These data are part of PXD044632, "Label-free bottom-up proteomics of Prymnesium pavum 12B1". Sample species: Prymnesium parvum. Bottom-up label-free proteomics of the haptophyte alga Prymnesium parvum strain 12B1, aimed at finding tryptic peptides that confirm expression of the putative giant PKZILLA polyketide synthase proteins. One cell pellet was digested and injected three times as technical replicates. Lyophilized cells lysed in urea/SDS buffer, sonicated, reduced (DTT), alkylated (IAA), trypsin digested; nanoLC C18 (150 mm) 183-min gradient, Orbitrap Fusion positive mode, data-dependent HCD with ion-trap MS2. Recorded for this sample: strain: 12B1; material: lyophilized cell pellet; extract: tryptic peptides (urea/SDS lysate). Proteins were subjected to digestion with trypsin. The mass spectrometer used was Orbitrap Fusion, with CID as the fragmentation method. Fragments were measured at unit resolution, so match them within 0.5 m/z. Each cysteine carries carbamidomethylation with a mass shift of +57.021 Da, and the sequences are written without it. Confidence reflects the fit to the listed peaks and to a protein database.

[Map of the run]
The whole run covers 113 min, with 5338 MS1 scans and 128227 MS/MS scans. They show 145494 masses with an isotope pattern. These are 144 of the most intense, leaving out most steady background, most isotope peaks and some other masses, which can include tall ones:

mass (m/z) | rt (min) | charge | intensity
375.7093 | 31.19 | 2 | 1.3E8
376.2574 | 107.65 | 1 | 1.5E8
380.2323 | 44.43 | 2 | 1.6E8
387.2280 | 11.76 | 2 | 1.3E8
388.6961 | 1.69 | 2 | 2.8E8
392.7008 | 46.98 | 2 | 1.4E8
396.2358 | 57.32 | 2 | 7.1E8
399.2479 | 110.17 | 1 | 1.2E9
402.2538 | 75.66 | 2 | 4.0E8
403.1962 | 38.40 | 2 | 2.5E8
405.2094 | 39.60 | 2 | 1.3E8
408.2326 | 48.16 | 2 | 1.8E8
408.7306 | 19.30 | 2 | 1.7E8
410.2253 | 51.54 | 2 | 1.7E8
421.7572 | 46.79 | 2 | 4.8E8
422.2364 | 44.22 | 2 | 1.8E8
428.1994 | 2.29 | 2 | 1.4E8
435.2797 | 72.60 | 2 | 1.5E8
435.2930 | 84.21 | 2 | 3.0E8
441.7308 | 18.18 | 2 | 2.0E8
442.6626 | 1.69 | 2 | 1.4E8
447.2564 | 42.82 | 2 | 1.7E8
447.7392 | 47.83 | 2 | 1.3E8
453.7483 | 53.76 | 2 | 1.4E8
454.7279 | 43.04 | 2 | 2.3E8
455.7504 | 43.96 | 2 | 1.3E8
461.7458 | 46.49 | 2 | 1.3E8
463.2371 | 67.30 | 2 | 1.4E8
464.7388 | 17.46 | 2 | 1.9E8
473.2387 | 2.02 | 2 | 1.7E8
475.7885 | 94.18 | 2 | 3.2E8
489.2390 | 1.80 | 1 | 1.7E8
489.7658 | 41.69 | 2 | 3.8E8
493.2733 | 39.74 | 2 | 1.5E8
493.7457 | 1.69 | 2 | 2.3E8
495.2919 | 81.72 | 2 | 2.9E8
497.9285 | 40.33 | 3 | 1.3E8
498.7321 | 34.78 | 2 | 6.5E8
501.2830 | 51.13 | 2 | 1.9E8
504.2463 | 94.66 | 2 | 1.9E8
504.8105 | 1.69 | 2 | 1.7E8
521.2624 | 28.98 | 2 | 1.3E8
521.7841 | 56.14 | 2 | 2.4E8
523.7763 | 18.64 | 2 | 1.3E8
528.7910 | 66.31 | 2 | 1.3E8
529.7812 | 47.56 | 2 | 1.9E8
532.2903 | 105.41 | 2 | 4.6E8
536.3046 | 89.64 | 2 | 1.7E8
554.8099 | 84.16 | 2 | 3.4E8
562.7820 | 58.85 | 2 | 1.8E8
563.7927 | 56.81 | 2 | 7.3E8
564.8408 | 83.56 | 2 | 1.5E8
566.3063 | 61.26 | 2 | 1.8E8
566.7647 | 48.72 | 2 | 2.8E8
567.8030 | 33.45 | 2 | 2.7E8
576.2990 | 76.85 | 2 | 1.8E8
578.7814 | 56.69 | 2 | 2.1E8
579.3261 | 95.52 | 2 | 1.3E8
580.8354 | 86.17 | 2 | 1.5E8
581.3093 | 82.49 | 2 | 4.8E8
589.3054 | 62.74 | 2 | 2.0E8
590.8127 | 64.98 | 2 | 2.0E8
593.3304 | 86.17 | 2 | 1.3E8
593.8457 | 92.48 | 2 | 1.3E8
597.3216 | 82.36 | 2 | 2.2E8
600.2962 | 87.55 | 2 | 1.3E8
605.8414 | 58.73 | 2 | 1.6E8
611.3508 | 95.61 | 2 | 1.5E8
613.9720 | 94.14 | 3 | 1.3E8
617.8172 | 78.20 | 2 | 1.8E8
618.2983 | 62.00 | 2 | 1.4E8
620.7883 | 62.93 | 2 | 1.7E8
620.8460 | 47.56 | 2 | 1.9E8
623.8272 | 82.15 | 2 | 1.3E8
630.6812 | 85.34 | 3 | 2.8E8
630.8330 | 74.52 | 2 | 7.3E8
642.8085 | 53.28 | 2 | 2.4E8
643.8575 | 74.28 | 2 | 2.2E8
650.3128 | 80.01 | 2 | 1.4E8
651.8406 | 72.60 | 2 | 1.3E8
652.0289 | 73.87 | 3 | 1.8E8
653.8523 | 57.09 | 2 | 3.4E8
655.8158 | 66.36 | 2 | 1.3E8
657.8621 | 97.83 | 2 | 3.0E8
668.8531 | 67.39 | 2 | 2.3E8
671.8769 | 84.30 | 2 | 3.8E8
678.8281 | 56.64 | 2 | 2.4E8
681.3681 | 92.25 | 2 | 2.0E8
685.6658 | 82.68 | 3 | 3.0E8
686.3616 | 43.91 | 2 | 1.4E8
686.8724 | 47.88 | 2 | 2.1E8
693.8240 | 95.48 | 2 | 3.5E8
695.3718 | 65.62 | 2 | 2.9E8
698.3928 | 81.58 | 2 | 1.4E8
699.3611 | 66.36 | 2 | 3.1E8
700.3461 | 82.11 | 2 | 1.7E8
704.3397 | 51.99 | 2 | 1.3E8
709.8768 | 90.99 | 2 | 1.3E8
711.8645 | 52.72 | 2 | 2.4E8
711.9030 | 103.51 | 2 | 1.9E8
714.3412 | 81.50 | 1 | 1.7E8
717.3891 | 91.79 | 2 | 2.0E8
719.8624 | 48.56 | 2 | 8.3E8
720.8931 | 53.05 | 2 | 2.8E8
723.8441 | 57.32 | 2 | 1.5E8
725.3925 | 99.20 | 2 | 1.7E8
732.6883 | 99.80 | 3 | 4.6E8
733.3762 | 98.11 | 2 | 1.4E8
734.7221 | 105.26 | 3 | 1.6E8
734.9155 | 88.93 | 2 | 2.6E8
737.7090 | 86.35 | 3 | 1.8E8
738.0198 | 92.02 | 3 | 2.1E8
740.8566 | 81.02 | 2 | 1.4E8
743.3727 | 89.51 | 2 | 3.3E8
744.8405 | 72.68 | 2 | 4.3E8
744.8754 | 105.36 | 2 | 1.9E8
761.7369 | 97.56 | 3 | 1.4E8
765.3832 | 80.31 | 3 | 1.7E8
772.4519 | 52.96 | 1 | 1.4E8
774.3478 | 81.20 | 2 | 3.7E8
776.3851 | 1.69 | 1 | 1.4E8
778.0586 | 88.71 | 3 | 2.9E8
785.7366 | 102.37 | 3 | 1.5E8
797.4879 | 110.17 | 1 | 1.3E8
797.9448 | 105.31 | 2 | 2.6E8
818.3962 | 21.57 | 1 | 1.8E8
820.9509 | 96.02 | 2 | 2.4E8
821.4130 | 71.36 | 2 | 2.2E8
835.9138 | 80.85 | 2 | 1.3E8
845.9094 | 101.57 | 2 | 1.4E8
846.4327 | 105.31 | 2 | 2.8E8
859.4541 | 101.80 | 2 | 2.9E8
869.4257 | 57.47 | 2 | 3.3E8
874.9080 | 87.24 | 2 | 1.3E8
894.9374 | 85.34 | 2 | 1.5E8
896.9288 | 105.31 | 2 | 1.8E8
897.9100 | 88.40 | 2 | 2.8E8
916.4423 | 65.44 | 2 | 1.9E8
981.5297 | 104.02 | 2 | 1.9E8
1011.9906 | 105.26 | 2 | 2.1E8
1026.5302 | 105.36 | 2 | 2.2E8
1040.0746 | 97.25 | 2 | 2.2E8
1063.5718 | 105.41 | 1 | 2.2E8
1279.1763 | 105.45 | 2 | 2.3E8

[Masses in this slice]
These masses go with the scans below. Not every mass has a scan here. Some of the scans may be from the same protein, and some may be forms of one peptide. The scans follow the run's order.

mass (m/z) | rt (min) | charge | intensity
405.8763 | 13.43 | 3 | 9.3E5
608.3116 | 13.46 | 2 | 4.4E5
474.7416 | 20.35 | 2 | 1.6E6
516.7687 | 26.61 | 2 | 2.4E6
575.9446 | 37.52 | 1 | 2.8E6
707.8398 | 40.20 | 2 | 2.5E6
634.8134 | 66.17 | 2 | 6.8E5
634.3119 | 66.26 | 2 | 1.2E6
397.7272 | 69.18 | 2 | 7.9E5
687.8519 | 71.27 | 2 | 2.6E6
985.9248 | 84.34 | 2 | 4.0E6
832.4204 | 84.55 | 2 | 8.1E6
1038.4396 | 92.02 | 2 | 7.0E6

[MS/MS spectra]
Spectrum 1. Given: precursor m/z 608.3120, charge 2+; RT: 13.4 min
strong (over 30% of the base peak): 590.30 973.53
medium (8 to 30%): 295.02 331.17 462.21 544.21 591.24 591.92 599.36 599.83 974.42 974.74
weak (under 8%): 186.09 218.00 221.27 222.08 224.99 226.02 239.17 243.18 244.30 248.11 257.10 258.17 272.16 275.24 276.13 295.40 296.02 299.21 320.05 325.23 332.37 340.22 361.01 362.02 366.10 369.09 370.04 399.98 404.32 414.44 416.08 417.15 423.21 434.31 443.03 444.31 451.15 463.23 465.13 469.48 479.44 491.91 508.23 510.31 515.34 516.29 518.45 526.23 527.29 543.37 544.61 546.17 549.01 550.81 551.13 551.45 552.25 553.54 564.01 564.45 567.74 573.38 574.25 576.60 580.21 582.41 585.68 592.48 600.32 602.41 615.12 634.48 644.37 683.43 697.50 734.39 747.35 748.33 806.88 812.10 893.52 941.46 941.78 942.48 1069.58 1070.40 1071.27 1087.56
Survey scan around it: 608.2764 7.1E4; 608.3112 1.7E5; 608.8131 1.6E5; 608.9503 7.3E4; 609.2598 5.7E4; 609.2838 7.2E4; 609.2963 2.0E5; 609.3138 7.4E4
Best candidate: GGKPELTEEQK
Estimated probability: 99%
Peak annotations: 275.24 is y2 | 404.32 is y3 | 747.35 is y6 | 973.53 is y8 | 243.18 is b3 | 340.22 is b4 | 582.41 is b6 | 683.43 is b7 | 941.46 is b9 | 1069.58 is b10 | 258.17 is y2-NH3 | 515.34 is y4-H2O | 516.29 is y4-NH3 | 564.45 is b6-H2O | 599.36 is precursor-H2O^2 | 974.42 is y8 iso1

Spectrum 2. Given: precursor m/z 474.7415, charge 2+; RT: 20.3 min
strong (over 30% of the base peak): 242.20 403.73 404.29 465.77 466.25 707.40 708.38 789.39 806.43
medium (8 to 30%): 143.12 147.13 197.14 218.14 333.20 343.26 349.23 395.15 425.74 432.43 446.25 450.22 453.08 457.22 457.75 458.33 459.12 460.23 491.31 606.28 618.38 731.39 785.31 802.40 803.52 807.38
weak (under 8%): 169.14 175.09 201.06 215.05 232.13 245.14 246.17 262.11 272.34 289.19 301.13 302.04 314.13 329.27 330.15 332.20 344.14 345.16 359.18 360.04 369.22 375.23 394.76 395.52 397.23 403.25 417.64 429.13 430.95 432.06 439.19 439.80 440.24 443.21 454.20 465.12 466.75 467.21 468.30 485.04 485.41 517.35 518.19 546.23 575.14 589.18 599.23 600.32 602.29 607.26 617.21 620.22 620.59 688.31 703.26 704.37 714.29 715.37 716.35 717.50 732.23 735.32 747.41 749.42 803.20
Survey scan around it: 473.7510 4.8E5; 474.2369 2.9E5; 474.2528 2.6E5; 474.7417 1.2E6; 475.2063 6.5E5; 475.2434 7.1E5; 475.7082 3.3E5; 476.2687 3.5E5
Best candidate: AAVTQEMAK
Estimated probability: 99%
Peak annotations: 147.13 is y1 | 218.14 is y2 | 349.23 is y3 | 606.28 is y5 | 707.40 is y6 | 806.43 is y7 | 403.73 is y7^2 | 143.12 is b2 | 242.20 is b3 | 343.26 is b4 | 600.32 is b6 | 731.39 is b7 | 802.40 is b8 | 332.20 is y3-NH3 | 460.23 is y4-H2O | 789.39 is y7-NH3 | 714.29 is b7-NH3 | 785.31 is b8-NH3 | 465.77 is precursor-H2O^2 | 607.26 is y5 iso1 | 708.38 is y6 iso1 | 732.23 is b7 iso1 | 803.20 is b8 iso1 | 807.38 is y7 iso1

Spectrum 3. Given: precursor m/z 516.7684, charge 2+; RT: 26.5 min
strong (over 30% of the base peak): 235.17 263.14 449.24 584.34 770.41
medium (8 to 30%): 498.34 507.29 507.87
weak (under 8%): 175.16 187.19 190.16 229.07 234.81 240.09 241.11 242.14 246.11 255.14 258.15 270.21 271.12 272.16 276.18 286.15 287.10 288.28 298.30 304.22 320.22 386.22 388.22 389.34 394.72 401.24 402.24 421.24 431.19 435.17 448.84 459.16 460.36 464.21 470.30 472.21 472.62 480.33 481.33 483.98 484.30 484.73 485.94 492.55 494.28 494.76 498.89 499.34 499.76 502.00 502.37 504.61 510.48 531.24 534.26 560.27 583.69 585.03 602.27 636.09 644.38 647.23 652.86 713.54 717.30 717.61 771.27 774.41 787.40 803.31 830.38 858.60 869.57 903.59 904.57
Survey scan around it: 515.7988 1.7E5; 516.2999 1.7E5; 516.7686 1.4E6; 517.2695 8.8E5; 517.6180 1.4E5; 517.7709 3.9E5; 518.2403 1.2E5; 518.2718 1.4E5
Best candidate: YVGEPTPAAK
Estimated probability: 99%
Peak annotations: 386.22 is y4 | 584.34 is y6 | 770.41 is y8 | 263.14 is b2 | 320.22 is b3 | 449.24 is b4 | 272.16 is y3-NH3 | 431.19 is b4-H2O | 235.17 is a2 | 421.24 is a4 | 507.87 is precursor-H2O^2 | 771.27 is y8 iso1

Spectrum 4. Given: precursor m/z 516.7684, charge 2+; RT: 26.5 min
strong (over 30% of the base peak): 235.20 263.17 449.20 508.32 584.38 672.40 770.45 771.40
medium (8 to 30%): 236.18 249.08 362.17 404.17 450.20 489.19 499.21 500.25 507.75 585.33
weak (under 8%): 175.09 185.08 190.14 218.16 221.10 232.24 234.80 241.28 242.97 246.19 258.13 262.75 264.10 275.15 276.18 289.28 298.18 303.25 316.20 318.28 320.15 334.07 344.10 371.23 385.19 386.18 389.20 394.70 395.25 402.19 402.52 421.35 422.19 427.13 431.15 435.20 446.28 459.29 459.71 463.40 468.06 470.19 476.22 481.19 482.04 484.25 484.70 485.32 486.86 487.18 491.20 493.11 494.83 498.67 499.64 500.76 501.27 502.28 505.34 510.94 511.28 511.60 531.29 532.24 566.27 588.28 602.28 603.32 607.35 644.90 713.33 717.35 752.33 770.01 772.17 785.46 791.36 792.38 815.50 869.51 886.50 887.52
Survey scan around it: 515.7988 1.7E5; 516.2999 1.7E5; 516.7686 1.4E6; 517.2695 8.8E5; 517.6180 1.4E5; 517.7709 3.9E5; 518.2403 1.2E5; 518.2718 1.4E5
The same precursor as scan 3 and at about the same time. Recurring here: that scan's b2, b3, b4, y4, y6 and y8.
Best candidate: YVGEPTPAAK
Estimated probability: 99%
Peak annotations: 386.18 is y4 | 584.38 is y6 | 770.45 is y8 | 869.51 is y9 | 263.17 is b2 | 320.15 is b3 | 449.20 is b4 | 431.15 is b4-H2O | 235.20 is a2 | 507.75 is precursor-H2O^2 | 450.20 is b4 iso1 | 585.33 is y6 iso1 | 771.40 is y8 iso1

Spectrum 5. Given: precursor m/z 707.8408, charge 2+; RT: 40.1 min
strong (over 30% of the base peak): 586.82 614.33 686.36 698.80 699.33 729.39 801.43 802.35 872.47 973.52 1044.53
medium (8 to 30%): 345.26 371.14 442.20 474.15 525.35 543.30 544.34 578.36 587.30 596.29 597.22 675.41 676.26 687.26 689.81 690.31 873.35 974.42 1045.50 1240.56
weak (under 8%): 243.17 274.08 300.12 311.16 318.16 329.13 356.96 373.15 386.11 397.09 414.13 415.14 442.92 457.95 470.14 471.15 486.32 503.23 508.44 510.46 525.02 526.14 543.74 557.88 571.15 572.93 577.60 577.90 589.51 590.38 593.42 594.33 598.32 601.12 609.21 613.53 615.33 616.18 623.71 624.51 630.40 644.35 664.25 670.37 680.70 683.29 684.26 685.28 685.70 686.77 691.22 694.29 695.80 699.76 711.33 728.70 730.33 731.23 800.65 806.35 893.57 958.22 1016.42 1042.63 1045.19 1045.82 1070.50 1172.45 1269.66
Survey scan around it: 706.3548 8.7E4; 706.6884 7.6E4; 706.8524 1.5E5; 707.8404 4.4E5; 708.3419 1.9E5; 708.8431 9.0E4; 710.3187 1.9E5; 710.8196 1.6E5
Best candidate: LEQATADPDEAVR
Estimated probability: 99%
Peak annotations: 345.26 is y3 | 474.15 is y4 | 686.36 is y6 | 801.43 is y7 | 872.47 is y8 | 973.52 is y9 | 1044.53 is y10 | 586.82 is y11^2 | 243.17 is b2 | 371.14 is b3 | 442.20 is b4 | 543.30 is b5 | 614.33 is b6 | 729.39 is b7 | 1070.50 is b10 | 1240.56 is b12 | 525.35 is b5-H2O | 596.29 is b6-H2O | 711.33 is b7-H2O | 698.80 is precursor-H2O^2 | 615.33 is b6 iso1 | 730.33 is b7 iso1 | 802.35 is y7 iso1 | 873.35 is y8 iso1 | 974.42 is y9 iso1

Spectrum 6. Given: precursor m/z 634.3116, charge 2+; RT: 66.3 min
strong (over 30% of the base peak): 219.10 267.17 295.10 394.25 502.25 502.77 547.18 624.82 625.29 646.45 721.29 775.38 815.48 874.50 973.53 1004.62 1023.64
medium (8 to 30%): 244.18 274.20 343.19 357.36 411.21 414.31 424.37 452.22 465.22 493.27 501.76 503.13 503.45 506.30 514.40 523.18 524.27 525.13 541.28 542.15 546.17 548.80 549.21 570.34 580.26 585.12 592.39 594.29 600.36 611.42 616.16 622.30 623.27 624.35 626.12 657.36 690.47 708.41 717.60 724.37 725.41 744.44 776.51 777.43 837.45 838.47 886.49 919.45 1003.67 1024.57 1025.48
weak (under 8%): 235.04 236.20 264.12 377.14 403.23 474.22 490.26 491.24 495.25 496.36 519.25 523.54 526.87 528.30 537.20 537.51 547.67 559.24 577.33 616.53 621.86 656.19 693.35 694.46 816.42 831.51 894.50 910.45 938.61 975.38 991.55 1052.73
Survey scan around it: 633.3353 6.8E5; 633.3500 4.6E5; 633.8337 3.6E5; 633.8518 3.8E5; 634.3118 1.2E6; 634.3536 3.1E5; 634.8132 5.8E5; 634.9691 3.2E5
Best candidate: YMVVEVPSTDK
Estimated probability: 99%
Peak annotations: 547.18 is y5 | 274.20 is y5^2 | 646.45 is y6 | 775.38 is y7 | 874.50 is y8 | 973.53 is y9 | 295.10 is b2 | 394.25 is b3 | 493.27 is b4 | 622.30 is b5 | 721.29 is b6 | 244.18 is y2-H2O | 377.14 is b3-NH3 | 267.17 is a2 | 465.22 is a4 | 693.35 is a6 | 625.29 is precursor-H2O^2 | 776.51 is y7 iso1

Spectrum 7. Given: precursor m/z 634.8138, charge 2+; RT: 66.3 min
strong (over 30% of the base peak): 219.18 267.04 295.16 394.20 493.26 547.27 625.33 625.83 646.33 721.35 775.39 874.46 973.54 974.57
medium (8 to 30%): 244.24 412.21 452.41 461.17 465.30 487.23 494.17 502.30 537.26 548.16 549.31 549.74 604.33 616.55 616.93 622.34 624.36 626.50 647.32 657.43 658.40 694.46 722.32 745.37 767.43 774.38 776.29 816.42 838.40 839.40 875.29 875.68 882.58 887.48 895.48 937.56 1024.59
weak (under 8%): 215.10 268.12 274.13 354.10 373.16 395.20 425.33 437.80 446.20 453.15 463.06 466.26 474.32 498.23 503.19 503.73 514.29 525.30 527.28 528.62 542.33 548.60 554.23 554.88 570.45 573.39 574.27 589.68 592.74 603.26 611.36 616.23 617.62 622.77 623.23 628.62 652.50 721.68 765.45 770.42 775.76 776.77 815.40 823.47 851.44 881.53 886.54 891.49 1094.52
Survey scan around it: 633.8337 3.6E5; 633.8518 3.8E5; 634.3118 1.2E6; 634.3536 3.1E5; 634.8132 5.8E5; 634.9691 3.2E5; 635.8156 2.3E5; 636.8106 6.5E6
Best candidate: YMVVEVPSTDK isolated at M+1
Estimated probability: 99%
Peak annotations: 547.27 is y5 | 274.13 is y5^2 | 646.33 is y6 | 775.39 is y7 | 874.46 is y8 | 973.54 is y9 | 487.23 is y9^2 | 295.16 is b2 | 394.20 is b3 | 493.26 is b4 | 622.34 is b5 | 721.35 is b6 | 604.33 is b5-H2O | 887.48 is b8-H2O | 267.04 is a2 | 465.30 is a4 | 625.33 is precursor-H2O^2 | 395.20 is b3 iso1 | 494.17 is b4 iso1 | 548.16 is y5 iso1 | 647.32 is y6 iso1 | 875.29 is y8 iso1 | 974.57 is y9 iso1

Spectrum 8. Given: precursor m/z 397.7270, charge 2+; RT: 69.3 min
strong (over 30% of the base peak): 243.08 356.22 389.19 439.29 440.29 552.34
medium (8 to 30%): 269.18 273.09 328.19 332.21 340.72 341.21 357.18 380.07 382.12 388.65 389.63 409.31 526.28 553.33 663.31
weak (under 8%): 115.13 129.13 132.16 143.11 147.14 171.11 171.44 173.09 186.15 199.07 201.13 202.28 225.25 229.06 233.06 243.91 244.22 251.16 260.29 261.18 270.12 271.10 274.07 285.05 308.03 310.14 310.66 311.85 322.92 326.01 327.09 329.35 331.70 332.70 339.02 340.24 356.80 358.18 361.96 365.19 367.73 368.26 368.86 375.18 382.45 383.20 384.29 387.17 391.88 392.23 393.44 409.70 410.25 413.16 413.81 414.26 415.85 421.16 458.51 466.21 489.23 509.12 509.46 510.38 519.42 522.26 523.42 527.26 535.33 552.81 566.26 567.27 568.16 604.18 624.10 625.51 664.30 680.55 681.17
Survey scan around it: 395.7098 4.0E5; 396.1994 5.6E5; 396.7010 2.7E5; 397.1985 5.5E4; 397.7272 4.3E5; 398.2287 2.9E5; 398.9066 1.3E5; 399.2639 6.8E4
Best candidate: GGQLGLHL
Estimated probability: 99%
Peak annotations: 132.16 is y1 | 269.18 is y2 | 382.12 is y3 | 439.29 is y4 | 552.34 is y5 | 341.21 is y6^2 | 243.08 is b3 | 356.22 is b4 | 413.16 is b5 | 526.28 is b6 | 663.31 is b7 | 251.16 is y2-H2O | 328.19 is a4 | 389.19 is precursor-H2O^2 | 440.29 is y4 iso1 | 527.26 is b6 iso1 | 664.30 is b7 iso1

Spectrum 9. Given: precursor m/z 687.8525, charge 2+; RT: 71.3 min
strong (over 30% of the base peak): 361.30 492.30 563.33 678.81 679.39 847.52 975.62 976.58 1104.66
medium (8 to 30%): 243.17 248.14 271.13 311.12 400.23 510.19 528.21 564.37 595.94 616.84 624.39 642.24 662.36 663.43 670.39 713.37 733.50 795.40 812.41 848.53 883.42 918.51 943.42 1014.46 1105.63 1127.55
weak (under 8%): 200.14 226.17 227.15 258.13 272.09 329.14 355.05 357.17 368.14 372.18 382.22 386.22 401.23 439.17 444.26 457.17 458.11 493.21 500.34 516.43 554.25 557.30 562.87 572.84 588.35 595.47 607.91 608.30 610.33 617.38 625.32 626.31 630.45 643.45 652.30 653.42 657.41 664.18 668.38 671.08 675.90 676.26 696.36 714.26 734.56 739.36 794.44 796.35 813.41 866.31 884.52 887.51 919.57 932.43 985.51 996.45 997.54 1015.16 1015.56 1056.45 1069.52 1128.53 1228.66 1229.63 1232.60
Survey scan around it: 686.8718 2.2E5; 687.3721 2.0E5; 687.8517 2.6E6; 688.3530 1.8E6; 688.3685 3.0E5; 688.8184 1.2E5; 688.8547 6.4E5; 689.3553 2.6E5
Best candidate: AAGAEGANAVAMLTK
Estimated probability: 99%
Peak annotations: 248.14 is y2 | 361.30 is y3 | 492.30 is y4 | 563.33 is y5 | 662.36 is y6 | 733.50 is y7 | 847.52 is y8 | 918.51 is y9 | 975.62 is y10 | 1104.66 is y11 | 588.35 is y12^2 | 1232.60 is y13 | 616.84 is y13^2 | 200.14 is b3 | 271.13 is b4 | 400.23 is b5 | 457.17 is b6 | 528.21 is b7 | 642.24 is b8 | 713.37 is b9 | 812.41 is b10 | 883.42 is b11 | 1014.46 is b12 | 1127.55 is b13 | 1228.66 is b14 | 382.22 is b5-H2O | 439.17 is b6-H2O | 510.19 is b7-H2O | 696.36 is b9-NH3 | 794.44 is b10-H2O | 795.40 is b10-NH3 | 866.31 is b11-NH3 | 996.45 is b12-H2O | 997.54 is b12-NH3 | 243.17 is a4 | 372.18 is a5 | 678.81 is precursor-H2O^2 | 401.23 is b5 iso1 | 458.11 is b6 iso1 | 493.21 is y4 iso1 | 564.37 is y5 iso1 | 663.43 is y6 iso1 | 714.26 is b9 iso1 | 734.56 is y7 iso1 | 796.35 is b10-NH3 iso1 | 813.41 is b10 iso1 | 848.53 is y8 iso1 | 884.52 is b11 iso1 | 919.57 is y9 iso1 | 976.58 is y10 iso1 | 1105.63 is y11 iso1 | 1128.53 is b13 iso1 | 1229.63 is b14 iso1

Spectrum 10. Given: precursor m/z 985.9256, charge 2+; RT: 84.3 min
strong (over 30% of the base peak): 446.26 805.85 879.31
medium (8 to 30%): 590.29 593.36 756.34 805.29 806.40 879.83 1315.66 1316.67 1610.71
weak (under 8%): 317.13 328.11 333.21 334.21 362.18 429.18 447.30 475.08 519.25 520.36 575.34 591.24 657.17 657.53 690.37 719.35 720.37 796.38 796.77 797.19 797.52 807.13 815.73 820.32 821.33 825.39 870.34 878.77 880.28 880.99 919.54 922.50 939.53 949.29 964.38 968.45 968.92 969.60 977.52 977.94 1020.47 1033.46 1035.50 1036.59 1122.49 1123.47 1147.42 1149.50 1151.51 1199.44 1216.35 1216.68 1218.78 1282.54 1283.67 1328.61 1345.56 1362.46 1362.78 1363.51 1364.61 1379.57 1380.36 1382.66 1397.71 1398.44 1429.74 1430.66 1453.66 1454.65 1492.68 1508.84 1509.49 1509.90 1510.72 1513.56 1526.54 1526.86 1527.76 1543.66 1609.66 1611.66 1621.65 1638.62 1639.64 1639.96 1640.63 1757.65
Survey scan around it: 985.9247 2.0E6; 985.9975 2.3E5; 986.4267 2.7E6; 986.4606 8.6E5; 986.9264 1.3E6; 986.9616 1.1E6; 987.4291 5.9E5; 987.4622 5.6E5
Best candidate: TLFPDDCSSQTEAWGTR
Estimated probability: 90%
Peak annotations: 333.21 is y3 | 519.25 is y4 | 590.29 is y5 | 719.35 is y6 | 820.32 is y7 | 1035.50 is y9 | 1122.49 is y10 | 1282.54 is y11 | 1397.71 is y12 | 1609.66 is y14 | 805.29 is y14^2 | 879.31 is y15^2 | 362.18 is b3 | 1151.51 is b10 | 1638.62 is b14 | 1379.57 is y12-H2O | 1364.61 is b12-NH3 | 1621.65 is b14-NH3 | 821.33 is a7 | 1123.47 is a10 | 1610.71 is a14 | 591.24 is y5 iso1

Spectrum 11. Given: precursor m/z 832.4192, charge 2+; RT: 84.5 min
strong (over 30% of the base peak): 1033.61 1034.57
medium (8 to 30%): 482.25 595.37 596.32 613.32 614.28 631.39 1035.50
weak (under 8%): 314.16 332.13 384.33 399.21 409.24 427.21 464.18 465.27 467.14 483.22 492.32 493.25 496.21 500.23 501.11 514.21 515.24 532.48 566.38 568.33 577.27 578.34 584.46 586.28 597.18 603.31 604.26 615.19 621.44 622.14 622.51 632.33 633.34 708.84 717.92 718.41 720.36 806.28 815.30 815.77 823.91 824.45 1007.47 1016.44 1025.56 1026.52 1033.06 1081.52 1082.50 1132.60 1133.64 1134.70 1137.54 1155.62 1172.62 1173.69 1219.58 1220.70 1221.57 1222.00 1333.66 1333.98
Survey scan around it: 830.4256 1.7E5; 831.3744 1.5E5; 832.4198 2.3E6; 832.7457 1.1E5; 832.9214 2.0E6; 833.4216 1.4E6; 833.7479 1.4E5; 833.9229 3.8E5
Best candidate: TETLSVPDTVEPTFK
Estimated probability: 99%
Peak annotations: 492.32 is y4 | 621.44 is y5 | 1033.61 is y9 | 1132.60 is y10 | 1219.58 is y11 | 332.13 is b3 | 631.39 is b6 | 314.16 is b3-H2O | 427.21 is b4-H2O | 514.21 is b5-H2O | 613.32 is b6-H2O

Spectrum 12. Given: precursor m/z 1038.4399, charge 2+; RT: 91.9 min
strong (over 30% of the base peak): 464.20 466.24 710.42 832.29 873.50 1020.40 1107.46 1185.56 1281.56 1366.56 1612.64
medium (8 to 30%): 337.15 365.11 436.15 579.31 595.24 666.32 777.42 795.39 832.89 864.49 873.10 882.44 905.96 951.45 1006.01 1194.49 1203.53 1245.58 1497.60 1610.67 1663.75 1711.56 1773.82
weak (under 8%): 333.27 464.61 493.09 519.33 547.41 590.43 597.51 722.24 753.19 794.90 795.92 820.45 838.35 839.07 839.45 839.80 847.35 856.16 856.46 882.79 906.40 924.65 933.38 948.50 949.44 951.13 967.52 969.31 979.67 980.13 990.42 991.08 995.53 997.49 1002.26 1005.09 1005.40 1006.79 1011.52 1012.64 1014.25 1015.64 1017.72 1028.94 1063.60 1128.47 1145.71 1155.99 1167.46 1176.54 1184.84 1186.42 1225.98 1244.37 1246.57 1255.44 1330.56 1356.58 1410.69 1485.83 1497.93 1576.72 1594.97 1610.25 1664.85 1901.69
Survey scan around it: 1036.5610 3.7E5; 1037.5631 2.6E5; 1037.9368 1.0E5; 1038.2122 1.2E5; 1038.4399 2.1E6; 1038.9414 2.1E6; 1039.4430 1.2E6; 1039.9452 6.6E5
Best candidate: TYFPDDCIDQTEAWGTR isolated at M+1
Estimated probability: 75%
Peak annotations: 333.27 is y3 | 519.33 is y4 | 590.43 is y5 | 820.45 is y7 | 948.50 is y8 | 1063.60 is y9 | 1176.54 is y10 | 1663.75 is y14 | 832.29 is y14^2 | 905.96 is y15^2 | 1255.44 is b10 | 1356.58 is b11 | 1028.94 is precursor-H2O^2 | 1664.85 is y14 iso1

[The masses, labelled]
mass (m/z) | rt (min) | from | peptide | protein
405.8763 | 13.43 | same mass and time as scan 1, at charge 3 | GGKPELTEEQK | EF-hand domain-containing protein (A0AB34IT87)
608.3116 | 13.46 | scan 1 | GGKPELTEEQK | EF-hand domain-containing protein (A0AB34IT87)
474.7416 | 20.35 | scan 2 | AAVTQEMAK | Uncharacterized protein (A0AB34JFE1)
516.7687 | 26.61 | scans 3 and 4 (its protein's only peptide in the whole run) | YVGEPTPAAK | Tryptophan-rich sensory protein (A0AB34J1G4) (rests on one peptide)
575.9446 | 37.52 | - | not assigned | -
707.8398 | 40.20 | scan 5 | LEQATADPDEAVR | Uncharacterized protein (A0AB34JFE1)
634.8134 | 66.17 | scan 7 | YMVVEVPSTDK isolated at M+1 | a variant or close relative of Bicarbonate transporter-like transmembrane domain-containing protein (A0AB34J504)
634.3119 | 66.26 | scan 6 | YMVVEVPSTDK | a variant or close relative of Bicarbonate transporter-like transmembrane domain-containing protein (A0AB34J504)
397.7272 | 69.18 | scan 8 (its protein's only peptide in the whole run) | GGQLGLHL | Uncharacterized protein (A0AB34JJ49) (rests on one peptide)
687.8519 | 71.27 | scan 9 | AAGAEGANAVAMLTK | Uncharacterized protein (A0AB34JFE1)
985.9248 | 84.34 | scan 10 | TLFPDDCSSQTEAWGTR | Bicarbonate transporter-like transmembrane domain-containing protein (A0AB34J504)
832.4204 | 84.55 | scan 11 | TETLSVPDTVEPTFK | Bicarbonate transporter-like transmembrane domain-containing protein (A0AB34J504)
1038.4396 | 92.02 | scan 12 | TYFPDDCIDQTEAWGTR isolated at M+1 (uncertain) | a variant or close relative of Bicarbonate transporter-like transmembrane domain-containing protein (A0AB34J504), if the peptide is right

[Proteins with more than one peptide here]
- Scans 2, 5 and 9: 3 peptides of Uncharacterized protein (AB1Y20_023415, A0AB34JFE1). These scans cover residues 88-100, 108-116 and 167-181 of its 360 residues.
- Scans 6, 7, 10 and 11: 3 peptides of Bicarbonate transporter-like transmembrane domain-containing protein (AB1Y20_003561, A0AB34J504) or of its close relatives. Scan 12 may belong here too.